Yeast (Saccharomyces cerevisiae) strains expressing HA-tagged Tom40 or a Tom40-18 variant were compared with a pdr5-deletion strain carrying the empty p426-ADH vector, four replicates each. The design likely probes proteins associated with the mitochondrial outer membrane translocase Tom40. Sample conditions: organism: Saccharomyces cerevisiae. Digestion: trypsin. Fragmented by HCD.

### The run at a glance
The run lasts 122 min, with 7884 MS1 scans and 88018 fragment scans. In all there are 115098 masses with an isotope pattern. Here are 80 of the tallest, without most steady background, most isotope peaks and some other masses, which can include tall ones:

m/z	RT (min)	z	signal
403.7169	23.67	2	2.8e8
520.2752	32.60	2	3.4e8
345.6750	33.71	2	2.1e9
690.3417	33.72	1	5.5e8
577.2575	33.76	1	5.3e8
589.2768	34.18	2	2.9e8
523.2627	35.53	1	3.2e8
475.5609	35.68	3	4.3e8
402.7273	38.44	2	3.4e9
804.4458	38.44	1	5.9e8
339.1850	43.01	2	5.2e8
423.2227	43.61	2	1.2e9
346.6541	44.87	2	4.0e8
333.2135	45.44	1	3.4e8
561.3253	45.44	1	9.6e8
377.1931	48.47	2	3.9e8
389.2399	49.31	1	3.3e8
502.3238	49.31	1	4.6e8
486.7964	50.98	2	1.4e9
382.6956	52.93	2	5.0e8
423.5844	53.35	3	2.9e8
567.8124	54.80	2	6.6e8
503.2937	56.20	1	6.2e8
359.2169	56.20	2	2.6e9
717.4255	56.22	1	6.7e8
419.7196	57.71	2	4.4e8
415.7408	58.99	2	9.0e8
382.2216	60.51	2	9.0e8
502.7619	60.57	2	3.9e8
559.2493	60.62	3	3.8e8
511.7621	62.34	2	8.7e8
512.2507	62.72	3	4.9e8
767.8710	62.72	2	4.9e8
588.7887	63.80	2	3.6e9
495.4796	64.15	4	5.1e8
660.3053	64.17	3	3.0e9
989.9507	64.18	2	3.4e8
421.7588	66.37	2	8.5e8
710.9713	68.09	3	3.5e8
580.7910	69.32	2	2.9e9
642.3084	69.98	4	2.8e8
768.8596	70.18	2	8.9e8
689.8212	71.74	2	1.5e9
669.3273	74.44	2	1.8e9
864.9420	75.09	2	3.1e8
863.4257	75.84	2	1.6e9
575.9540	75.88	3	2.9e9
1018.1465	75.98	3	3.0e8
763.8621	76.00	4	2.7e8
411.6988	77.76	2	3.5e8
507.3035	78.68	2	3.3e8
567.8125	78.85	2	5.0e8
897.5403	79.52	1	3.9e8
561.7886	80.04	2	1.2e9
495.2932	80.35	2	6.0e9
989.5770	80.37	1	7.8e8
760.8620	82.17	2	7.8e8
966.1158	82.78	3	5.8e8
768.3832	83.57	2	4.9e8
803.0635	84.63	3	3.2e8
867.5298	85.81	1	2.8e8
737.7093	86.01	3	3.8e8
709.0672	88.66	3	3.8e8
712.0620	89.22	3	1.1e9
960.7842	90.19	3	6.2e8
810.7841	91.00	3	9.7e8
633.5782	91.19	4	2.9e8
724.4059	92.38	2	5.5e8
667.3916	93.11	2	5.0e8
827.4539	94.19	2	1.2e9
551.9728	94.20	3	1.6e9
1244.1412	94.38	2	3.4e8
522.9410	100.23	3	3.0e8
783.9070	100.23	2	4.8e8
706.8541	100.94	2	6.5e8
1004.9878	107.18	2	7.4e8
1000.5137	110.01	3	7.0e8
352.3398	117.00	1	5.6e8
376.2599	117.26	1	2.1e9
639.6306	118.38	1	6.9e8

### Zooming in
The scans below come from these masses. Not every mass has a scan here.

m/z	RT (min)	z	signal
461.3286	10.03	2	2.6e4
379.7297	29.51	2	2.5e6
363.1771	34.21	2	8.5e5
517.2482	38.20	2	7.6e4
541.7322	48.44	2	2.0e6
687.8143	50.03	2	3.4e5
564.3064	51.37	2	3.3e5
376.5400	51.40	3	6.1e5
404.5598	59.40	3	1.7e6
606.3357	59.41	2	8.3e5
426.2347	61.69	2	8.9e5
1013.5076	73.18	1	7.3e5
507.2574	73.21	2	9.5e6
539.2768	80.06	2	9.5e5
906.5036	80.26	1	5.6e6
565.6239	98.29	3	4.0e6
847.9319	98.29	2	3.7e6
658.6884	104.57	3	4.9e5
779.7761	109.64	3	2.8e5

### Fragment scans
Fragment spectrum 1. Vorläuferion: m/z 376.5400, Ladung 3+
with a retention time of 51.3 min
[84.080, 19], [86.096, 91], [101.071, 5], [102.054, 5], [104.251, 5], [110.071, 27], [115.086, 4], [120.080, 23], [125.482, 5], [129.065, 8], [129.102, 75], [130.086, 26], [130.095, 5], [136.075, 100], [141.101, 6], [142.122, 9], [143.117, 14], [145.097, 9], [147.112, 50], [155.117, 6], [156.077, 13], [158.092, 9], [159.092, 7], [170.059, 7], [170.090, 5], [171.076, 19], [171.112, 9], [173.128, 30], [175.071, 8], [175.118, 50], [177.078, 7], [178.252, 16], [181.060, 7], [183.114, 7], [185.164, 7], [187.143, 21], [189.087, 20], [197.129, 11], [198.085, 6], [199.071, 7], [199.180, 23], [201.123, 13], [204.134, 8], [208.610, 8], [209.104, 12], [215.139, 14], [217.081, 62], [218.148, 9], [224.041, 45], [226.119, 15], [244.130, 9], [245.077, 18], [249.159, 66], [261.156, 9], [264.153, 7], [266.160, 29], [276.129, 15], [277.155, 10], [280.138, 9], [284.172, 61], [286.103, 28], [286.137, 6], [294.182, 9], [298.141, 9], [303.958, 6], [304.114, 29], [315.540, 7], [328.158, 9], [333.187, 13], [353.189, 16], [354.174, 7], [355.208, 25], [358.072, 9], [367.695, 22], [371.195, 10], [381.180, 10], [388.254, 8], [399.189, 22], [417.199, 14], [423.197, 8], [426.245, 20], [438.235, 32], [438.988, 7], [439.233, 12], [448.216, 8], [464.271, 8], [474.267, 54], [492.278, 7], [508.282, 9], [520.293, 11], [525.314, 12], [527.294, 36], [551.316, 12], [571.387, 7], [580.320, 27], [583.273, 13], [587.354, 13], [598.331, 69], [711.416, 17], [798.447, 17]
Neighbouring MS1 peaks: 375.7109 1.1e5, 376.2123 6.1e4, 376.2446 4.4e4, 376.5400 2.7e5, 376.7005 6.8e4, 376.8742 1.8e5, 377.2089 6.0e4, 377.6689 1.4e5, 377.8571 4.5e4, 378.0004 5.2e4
Ion assignments:
84.08: imm. K-NH3
86.10: imm. L/I
110.07: imm. H
129.10: y1-H2O
130.09: y1-NH3
147.11: y1
187.14: a2
197.13: b2-H2O
215.14: b2
226.12: int ATA-H2O
244.13: int ATA
264.15: y5^2+
266.16: y2-H2O
280.14: int AAH
284.17: y2
286.10: int TDS-H2O
304.11: int TDS
355.21: y3
399.19: b4-H2O
417.20: b4
426.25: y4
527.29: y5
580.32: y6-H2O
598.33: y6
711.42: y7
798.45: y8
Best candidate: ITDSIATAAHK
Probability correct: 99%
Competing matches: none close

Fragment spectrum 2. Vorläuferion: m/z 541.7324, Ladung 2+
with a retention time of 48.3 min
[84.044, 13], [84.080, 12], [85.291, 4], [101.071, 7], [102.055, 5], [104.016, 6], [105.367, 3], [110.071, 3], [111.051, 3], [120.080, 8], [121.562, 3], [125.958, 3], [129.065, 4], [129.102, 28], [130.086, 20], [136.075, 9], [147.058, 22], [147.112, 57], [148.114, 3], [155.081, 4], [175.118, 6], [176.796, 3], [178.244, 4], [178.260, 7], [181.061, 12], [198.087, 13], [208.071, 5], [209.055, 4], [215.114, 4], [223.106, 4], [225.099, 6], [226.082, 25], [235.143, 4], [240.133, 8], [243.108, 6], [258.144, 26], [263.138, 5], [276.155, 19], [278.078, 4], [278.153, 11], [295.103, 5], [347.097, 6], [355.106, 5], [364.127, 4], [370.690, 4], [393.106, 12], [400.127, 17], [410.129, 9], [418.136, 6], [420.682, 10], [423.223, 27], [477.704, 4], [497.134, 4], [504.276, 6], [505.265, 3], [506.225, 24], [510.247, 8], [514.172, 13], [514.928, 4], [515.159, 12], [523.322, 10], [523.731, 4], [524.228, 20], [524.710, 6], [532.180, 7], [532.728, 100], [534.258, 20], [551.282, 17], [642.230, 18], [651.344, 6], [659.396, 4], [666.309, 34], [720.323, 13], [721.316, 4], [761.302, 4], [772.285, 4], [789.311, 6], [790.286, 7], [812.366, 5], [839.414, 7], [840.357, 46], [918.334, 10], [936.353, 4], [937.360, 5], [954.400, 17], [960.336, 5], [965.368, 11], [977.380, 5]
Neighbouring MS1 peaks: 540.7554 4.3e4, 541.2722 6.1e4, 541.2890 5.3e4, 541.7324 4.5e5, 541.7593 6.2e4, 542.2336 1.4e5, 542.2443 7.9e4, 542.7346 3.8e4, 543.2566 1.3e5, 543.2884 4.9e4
Ion assignments:
84.04: imm. E-H2O
84.08: imm. K-NH3
101.07: a1
102.06: imm. E
120.08: imm. F
129.10: y1-H2O
130.09: y1-NH3
147.11: y1
148.11: y1 13C
215.11: a2
225.10: b2-H2O
226.08: b2-NH3
243.11: b2
258.14: y2-H2O
276.16: y2
400.13: b3-NH3
418.14: int C[+71.0371]DQ
420.68: y6^2+
423.22: y3
477.70: y7^2+
514.17: b4-H2O
515.16: b4-NH3
532.18: b4
532.73: prec-H2O^2+
534.26: y4-NH3
551.28: y4
642.23: b5-H2O
666.31: y5
790.29: b6-NH3
840.36: y6
918.33: b7-H2O
936.35: b7
954.40: y7
Best candidate: QNC[+71.0371]DQFEK
Probability correct: 90%
Competing matches: none close

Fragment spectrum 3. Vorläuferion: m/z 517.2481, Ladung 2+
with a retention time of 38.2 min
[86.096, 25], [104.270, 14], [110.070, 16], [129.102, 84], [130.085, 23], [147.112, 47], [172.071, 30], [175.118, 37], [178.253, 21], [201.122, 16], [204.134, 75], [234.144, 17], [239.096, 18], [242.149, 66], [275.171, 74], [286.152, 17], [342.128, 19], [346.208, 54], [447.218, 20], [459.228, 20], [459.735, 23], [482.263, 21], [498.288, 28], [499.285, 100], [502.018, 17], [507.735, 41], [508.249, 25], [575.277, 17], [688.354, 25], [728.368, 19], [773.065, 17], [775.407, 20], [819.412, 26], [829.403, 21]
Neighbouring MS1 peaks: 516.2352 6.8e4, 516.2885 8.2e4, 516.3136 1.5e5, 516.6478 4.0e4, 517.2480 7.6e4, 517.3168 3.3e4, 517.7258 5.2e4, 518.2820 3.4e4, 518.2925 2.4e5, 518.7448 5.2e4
Ion assignments:
86.10: imm. L/I
129.10: y1-H2O
130.09: y1-NH3
147.11: y1
172.07: b2
447.22: y4
459.23: b5
508.25: prec-H2O^2+
575.28: y5
688.35: y6
775.41: y7
Best candidate: NGSSLQNADK
Probability correct: 99%
Competing matches: none close

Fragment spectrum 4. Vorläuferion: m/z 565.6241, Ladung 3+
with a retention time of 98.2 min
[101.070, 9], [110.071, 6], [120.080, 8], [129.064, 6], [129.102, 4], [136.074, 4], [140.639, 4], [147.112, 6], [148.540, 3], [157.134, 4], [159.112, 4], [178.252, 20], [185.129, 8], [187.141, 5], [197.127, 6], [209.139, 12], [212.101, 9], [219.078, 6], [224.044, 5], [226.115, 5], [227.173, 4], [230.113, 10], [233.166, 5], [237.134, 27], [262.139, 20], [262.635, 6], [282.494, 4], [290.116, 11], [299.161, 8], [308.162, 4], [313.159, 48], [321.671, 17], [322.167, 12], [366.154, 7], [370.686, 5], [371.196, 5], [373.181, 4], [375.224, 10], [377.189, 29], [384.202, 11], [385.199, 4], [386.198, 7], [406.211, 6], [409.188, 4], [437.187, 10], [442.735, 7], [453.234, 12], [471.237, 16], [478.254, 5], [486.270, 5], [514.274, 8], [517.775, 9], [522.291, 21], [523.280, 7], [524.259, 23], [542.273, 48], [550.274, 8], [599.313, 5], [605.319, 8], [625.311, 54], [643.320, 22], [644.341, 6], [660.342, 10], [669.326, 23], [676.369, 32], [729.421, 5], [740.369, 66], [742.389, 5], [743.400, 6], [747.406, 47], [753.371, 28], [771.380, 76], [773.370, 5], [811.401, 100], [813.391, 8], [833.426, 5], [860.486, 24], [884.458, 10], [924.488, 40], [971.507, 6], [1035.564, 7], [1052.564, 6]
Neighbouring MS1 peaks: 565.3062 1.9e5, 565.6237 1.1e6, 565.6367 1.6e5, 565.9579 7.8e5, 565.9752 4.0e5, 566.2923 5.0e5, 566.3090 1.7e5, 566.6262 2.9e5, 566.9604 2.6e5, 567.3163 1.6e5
Ion assignments:
101.07: imm. Q
110.07: imm. H
120.08: imm. F
129.10: y1-H2O
147.11: y1
157.13: int LA-CO
185.13: int LA
209.14: a2
212.10: int TQ-H2O
219.08: int AM[+15.9949]
230.11: int TQ
237.13: b2
262.14: y2
262.64: b5-H2O^2+
290.12: int AAM[+15.9949]
313.16: b6-H2O^2+
322.17: b6^2+
370.69: y6^2+
375.22: y3
377.19: b7-H2O^2+
384.20: b3
386.20: b7^2+
406.21: y7^2+
437.19: int AAM[+15.9949]F
442.74: b8^2+
471.24: b4
478.25: b9^2+
514.27: a5
517.78: y9-H2O^2+
522.29: y4
524.26: b5-H2O
542.27: b5
625.31: b6-H2O
643.32: b6
669.33: y5
676.37: y6-CH4SO
740.37: y6
747.41: y7-CH4SO
753.37: b7-H2O
771.38: b7
811.40: y7
860.49: y8-CH4SO
884.46: b8
924.49: y8
Best candidate: HVFSATQLAAM[+15.9949]FIDK
Probability correct: 99%
Competing matches: none close

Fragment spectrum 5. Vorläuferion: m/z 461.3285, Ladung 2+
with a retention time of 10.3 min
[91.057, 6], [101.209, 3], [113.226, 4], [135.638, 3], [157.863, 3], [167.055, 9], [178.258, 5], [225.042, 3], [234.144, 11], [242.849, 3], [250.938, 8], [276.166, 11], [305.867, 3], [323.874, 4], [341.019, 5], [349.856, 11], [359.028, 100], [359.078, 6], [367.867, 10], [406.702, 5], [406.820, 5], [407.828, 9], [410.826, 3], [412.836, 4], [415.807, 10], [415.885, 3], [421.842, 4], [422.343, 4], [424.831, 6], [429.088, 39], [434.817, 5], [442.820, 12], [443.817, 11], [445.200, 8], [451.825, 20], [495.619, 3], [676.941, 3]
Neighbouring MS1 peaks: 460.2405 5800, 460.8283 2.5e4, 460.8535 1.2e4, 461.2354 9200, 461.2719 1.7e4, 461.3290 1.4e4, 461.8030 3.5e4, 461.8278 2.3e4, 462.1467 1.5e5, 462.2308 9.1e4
Ion assignments: nothing assigned
Best candidate: unidentified

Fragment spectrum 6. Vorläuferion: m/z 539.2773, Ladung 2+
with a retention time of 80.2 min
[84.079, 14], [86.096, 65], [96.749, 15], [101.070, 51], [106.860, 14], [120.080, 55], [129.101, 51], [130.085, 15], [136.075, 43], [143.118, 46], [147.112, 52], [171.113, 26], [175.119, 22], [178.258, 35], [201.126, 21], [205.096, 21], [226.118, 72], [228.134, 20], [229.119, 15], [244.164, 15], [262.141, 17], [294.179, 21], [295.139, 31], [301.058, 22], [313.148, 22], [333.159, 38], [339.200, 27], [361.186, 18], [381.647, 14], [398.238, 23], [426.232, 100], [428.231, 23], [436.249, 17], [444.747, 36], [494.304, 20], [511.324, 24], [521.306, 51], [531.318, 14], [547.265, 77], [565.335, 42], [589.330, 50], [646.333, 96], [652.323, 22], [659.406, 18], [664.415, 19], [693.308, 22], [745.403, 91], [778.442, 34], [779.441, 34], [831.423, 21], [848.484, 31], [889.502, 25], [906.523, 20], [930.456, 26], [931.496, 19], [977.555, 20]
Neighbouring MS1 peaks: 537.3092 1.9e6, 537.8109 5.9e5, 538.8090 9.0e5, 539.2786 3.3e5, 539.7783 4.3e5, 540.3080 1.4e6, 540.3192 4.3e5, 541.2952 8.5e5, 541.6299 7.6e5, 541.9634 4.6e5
Ion assignments:
101.07: imm. Q
120.08: imm. F
175.12: y1
205.10: b2
333.16: b3
361.19: y3
428.23: y7-H2O^2+
547.27: y4
646.33: y5
745.40: y6
Best candidate: FGQVVWGER
Probability correct: 99%
Competing matches: none close

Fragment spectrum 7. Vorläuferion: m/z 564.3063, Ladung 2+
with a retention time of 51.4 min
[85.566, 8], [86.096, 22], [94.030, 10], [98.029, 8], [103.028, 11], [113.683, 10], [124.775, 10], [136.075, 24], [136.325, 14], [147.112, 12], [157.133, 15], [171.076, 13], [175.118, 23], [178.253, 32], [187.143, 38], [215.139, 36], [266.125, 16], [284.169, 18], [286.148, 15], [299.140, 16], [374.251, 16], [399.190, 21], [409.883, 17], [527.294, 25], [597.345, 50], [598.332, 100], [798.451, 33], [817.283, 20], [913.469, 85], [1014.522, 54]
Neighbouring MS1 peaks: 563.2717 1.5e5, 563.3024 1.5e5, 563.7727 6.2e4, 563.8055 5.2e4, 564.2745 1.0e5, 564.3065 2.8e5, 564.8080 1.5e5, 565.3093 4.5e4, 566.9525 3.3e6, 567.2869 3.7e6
Same neutral mass as scan 1, in a different charge state and at about the same time. The peaks in common include that scan's b2, y1, y2, y5, y6 and y8.
Ion assignments:
86.10: imm. L/I
147.11: y1
187.14: a2
215.14: b2
284.17: y2
399.19: b4-H2O
527.29: y5
598.33: y6
798.45: y8
913.47: y9
1014.52: y10
Best candidate: ITDSIATAAHK
Probability correct: 99%
Competing matches: none close

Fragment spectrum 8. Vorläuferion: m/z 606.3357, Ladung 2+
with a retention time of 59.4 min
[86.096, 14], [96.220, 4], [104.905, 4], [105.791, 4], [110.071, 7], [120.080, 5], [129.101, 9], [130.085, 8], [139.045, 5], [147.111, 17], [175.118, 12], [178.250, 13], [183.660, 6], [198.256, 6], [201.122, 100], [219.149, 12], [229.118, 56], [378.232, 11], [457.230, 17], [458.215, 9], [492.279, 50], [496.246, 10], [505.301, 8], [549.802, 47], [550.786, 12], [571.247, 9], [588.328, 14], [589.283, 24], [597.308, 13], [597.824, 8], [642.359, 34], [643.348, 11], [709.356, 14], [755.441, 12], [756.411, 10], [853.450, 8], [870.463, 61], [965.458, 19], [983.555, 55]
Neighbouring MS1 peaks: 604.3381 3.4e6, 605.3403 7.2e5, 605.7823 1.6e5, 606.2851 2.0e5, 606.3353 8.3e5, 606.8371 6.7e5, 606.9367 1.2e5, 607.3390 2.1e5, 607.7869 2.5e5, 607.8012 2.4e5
Ion assignments:
86.10: imm. L/I
110.07: imm. H
129.10: y1-H2O
130.09: y1-NH3
147.11: y1
201.12: a2
229.12: b2
457.23: b4
492.28: y8^2+
505.30: y4
597.82: prec-NH3^2+
642.36: y5
755.44: y6
853.45: y7-NH3
870.46: y7
983.56: y8
Best candidate: DIIDIHETKK
Probability correct: 99%
Competing matches: none close

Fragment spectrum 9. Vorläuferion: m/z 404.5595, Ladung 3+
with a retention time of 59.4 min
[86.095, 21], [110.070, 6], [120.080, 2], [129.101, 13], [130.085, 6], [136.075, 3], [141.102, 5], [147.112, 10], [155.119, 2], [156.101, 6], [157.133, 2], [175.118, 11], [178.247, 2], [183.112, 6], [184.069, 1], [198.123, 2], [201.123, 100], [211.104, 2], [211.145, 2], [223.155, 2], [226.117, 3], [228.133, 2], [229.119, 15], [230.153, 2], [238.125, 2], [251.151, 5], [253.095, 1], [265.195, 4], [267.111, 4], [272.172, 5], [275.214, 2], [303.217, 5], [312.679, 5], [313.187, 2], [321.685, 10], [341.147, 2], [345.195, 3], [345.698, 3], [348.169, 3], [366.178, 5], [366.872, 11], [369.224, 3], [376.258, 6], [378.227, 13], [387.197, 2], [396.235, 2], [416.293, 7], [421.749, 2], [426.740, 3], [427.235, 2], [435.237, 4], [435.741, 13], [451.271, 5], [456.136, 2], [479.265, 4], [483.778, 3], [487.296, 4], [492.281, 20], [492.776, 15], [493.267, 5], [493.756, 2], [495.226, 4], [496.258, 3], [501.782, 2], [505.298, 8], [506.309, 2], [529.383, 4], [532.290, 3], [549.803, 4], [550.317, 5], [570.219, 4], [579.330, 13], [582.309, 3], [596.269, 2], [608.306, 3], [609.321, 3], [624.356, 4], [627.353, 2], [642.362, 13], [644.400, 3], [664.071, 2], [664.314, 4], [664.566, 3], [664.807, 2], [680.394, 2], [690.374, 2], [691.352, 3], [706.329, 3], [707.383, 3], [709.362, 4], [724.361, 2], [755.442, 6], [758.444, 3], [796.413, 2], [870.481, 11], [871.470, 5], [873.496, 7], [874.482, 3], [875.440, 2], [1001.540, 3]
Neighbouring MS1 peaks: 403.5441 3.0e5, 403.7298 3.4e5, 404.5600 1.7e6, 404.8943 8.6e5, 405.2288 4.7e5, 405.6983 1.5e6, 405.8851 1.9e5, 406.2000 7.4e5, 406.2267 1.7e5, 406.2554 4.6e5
Same neutral mass as scan 8, at another charge and at about the same time. Shared peaks include scan 8's b2, y1, y4, y5, y6, y7 and y8^2+.
Ion assignments:
86.10: imm. L/I
110.07: imm. H
130.09: y1-NH3
147.11: y1
201.12: a2
211.10: b2-H2O
223.16: int IH-CO
229.12: b2
230.15: int TK
251.15: int IH
267.11: int HE
275.21: y2
312.68: y5-H2O^2+
321.69: y5^2+
366.18: int DIH
369.22: y6-H2O^2+
376.26: y3
378.23: y6^2+
426.74: y7-H2O^2+
427.24: y7-NH3^2+
435.74: y7^2+
479.27: int IDIH
483.78: y8-NH3^2+
487.30: y4-H2O
492.28: y8^2+
495.23: int DIHE
496.26: int HETK
505.30: y4
624.36: y5-H2O
642.36: y5
707.38: b6
755.44: y6
870.48: y7
Best candidate: DIIDIHETKK
Probability correct: 99%
Competing matches: none close

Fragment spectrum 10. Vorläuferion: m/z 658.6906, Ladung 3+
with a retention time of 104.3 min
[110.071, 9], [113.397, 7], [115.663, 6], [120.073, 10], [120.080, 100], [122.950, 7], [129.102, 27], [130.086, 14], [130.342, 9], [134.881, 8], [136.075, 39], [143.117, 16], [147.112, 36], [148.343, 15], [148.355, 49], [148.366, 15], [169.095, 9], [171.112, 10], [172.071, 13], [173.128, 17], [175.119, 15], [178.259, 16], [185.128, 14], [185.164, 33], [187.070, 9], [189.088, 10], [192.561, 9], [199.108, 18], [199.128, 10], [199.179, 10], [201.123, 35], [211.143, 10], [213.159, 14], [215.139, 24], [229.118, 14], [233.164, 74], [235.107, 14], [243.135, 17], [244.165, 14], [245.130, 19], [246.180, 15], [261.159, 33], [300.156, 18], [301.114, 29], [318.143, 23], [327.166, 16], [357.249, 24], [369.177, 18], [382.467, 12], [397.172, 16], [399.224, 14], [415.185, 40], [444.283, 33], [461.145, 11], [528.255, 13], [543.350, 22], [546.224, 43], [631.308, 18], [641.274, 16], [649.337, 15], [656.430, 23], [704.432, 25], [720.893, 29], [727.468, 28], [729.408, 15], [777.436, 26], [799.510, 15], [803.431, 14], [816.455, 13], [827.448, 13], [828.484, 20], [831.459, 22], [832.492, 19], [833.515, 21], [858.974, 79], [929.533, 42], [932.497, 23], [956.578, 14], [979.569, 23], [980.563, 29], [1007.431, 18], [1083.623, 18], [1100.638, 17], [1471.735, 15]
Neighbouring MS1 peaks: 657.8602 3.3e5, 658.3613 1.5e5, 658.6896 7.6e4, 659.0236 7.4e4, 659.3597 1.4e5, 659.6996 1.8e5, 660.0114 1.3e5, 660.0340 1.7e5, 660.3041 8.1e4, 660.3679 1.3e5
Ion assignments:
120.08: imm. F
129.10: y1-H2O
130.09: y1-NH3
147.11: y1
172.07: b2
300.16: int GEL
301.11: b3
357.25: y3
397.17: b4-NH3
444.28: y4
543.35: y5
656.43: y6
727.47: y7
828.48: y17-H2O^2+
956.58: y10
1083.62: y12-NH3
1100.64: y12
Best candidate: NGELLEAFGSGTAAIVSPIK
Probability correct: 99%
Competing matches: none close

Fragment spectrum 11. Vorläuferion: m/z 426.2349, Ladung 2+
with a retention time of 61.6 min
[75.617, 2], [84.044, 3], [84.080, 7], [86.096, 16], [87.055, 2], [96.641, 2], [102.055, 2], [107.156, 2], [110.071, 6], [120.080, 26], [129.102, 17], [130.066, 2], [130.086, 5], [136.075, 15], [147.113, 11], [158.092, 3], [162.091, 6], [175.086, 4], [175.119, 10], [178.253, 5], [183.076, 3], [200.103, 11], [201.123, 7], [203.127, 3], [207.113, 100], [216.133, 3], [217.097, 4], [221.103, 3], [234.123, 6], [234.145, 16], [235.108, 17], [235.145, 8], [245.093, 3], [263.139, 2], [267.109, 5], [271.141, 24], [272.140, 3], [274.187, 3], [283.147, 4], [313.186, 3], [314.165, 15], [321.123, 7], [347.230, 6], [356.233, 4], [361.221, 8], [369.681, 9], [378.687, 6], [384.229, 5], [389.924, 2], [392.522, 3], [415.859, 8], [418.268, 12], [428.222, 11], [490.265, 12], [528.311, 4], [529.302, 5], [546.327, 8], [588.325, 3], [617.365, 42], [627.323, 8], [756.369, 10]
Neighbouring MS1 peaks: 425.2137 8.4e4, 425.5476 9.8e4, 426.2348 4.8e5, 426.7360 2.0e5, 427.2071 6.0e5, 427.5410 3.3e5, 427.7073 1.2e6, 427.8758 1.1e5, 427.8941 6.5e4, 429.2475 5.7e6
Ion assignments:
84.04: imm. Q-NH3
84.08: imm. K-NH3
86.10: imm. L/I
120.08: imm. F
129.10: y1-H2O
130.09: y1-NH3
147.11: y1
200.10: int AQ
201.12: y4-NH3^2+
207.11: a2
216.13: y2-H2O
217.10: b2-H2O
234.15: y2
235.11: b2
271.14: int AQA
313.19: int QAI
347.23: y3
418.27: y4
528.31: y5-H2O
529.30: y5-NH3
546.33: y5
617.37: y6
Best candidate: SFAQAISK
Probability correct: 99%
Competing matches: none close

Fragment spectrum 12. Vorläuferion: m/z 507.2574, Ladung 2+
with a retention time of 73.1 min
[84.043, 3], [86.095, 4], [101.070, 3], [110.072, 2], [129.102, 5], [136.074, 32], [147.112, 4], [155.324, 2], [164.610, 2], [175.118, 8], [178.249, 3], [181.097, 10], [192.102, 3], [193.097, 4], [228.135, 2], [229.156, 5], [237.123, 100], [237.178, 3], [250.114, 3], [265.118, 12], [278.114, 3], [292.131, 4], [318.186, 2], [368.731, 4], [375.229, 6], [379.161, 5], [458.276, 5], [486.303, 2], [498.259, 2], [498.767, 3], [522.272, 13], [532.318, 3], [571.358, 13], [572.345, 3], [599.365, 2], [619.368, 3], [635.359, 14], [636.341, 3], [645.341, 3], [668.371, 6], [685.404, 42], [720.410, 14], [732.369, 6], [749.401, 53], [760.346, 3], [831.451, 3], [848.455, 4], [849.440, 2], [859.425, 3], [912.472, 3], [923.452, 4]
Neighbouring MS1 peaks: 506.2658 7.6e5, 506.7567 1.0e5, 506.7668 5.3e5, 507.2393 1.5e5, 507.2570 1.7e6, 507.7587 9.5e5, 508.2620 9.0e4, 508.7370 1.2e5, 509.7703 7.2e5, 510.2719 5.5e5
Ion assignments:
86.10: imm. L/I
136.07: imm. Y
175.12: y1
228.14: int NL
237.12: a2
265.12: b2
278.11: int YN
318.19: y5^2+
375.23: y3
379.16: b3
458.28: y4-CH4SO
498.26: prec-H2O^2+
522.27: y4
571.36: y5-CH4SO
635.36: y5
685.40: y6-CH4SO
732.37: y6-NH3
749.40: y6
912.47: y7
Best candidate: TYNLM[+15.9949]SLR
Probability correct: 99%
Competing matches: none close

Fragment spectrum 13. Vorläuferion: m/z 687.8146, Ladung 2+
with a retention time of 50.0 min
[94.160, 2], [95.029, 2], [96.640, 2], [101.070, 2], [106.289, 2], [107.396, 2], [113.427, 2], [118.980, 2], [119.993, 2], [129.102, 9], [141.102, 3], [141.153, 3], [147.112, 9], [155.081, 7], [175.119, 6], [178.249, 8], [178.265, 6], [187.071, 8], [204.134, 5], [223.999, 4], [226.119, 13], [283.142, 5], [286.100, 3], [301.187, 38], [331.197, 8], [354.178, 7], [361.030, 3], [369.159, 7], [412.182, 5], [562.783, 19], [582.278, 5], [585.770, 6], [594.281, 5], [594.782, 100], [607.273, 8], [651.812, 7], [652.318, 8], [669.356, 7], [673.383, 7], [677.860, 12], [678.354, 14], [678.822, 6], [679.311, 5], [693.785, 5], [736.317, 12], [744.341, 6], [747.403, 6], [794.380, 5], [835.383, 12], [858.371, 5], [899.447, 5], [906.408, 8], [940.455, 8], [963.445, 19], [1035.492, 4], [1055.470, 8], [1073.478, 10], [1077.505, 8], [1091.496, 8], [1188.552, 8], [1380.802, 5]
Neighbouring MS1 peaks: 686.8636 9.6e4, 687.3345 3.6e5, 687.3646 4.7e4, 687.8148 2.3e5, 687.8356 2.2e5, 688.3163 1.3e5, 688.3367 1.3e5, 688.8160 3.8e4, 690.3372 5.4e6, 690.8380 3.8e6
Ion assignments:
129.10: y1-H2O
147.11: y1
155.08: int PG
187.07: b2
226.12: int PGA
283.14: int PGAG
331.20: y3
354.18: int PGAGA
412.18: b5
562.78: y12-CH4SO^2+
585.77: y12-H2O^2+
594.78: y12^2+
607.27: y5
736.32: y6
835.38: y7
899.45: y9-CH4SO
963.45: y9
1073.48: y11-H2O
1091.50: y11
1188.55: y12
Best candidate: GEPGAGAVEEM[+15.9949]PSK
Probability correct: 99%
Competing matches: none close

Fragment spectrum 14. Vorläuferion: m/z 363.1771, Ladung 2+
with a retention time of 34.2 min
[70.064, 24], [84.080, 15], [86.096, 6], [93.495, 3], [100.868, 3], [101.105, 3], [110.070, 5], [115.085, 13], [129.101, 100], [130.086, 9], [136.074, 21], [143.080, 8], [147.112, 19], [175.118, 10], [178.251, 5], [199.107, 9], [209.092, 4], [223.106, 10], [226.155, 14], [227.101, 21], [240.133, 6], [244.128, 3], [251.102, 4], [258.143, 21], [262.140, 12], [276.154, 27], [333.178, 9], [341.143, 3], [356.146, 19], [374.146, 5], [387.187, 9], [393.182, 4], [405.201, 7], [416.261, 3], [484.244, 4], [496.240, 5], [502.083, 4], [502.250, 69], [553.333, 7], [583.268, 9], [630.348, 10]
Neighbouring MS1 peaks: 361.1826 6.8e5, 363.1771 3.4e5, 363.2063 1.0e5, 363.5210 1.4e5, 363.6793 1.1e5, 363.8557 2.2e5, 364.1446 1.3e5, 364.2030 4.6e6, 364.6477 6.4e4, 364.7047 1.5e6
Ion assignments:
84.08: imm. K-NH3
115.09: a2
129.10: y1-H2O
130.09: y1-NH3
136.07: imm. Y
143.08: b2
147.11: y1
244.13: y2-H2O
262.14: y2
333.18: y3
393.18: b4
496.24: y4
583.27: y5
Best candidate: AASYADK
Probability correct: 99%
Competing matches: none close

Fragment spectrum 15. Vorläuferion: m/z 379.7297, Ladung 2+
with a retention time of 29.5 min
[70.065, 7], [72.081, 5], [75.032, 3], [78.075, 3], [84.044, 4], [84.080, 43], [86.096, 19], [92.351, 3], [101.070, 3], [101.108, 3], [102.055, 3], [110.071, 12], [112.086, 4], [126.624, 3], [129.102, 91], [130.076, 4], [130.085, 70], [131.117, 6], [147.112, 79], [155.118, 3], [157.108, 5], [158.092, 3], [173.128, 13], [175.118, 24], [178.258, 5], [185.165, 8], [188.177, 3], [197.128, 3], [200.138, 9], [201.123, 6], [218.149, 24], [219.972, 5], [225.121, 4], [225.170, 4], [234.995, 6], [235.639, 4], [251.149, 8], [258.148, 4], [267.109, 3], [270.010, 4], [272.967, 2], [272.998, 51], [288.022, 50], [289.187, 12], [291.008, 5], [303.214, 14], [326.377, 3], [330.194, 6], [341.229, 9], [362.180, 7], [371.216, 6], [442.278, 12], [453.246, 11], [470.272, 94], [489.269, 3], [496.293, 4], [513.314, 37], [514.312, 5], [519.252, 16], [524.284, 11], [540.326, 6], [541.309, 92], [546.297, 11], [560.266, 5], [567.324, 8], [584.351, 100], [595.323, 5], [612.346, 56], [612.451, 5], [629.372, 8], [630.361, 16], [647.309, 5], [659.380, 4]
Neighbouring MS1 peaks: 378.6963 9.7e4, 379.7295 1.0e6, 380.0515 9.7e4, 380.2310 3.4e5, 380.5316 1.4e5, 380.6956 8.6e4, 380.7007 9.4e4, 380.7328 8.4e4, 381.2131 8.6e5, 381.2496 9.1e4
Ion assignments:
84.04: imm. E-H2O
84.08: imm. K-NH3
86.10: imm. L/I
101.11: imm. K
102.06: imm. E
112.09: imm. R-NH3
129.10: y1-H2O
130.09: y1-NH3
147.11: y1
200.14: y2-H2O
201.12: y2-NH3
218.15: y2
235.64: b4^2+
289.19: y3
341.23: b3
371.22: prec-NH3^2+
442.28: a4
453.25: b4-NH3
470.27: b4
489.27: y5
513.31: a5
524.28: b5-NH3
541.31: b5
584.35: a6
595.32: b6-NH3
612.35: b6
Best candidate: RLAEAAK
Probability correct: 95%
Competing matches: none close

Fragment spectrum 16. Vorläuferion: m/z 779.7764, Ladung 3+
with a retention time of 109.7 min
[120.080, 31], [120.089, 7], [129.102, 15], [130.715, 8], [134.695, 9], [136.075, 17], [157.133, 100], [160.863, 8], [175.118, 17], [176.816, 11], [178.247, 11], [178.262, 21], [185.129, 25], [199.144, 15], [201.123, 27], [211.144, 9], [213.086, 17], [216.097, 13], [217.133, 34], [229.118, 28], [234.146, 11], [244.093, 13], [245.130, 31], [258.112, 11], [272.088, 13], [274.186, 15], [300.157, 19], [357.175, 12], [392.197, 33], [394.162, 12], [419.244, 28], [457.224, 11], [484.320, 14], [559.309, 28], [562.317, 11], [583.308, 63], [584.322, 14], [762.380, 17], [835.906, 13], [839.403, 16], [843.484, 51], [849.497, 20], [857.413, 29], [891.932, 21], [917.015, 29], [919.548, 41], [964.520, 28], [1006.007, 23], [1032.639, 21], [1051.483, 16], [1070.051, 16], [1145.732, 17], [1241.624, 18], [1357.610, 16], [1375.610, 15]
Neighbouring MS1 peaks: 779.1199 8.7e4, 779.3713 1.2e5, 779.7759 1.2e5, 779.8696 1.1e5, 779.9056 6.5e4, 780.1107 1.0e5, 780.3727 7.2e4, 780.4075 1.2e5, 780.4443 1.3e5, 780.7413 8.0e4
Ion assignments:
120.08: imm. F
175.12: y1
217.13: a2
245.13: b2
357.18: int DLQ
392.20: b3
484.32: y4
843.48: y15^2+
917.02: y16^2+
919.55: y8
1032.64: y9
1145.73: y10
Best candidate: PFFLFPSDLQILGHLQPVLR
Probability correct: 90%
Competing matches: none close

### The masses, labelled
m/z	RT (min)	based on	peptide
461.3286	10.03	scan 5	unlabelled
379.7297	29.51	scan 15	RLAEAAK
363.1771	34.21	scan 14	AASYADK
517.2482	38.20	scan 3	NGSSLQNADK
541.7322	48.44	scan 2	QNC[+71.0371]DQFEK
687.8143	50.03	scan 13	GEPGAGAVEEM[+15.9949]PSK
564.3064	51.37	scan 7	ITDSIATAAHK
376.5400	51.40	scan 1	ITDSIATAAHK
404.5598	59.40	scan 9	DIIDIHETKK
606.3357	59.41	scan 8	DIIDIHETKK
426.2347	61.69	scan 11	SFAQAISK
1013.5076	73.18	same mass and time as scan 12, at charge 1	TYNLM[+15.9949]SLR
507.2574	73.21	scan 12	TYNLM[+15.9949]SLR
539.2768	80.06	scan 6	FGQVVWGER
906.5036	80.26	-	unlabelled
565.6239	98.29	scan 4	HVFSATQLAAM[+15.9949]FIDK
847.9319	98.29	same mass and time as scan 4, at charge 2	HVFSATQLAAM[+15.9949]FIDK
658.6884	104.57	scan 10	NGELLEAFGSGTAAIVSPIK
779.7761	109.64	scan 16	PFFLFPSDLQILGHLQPVLR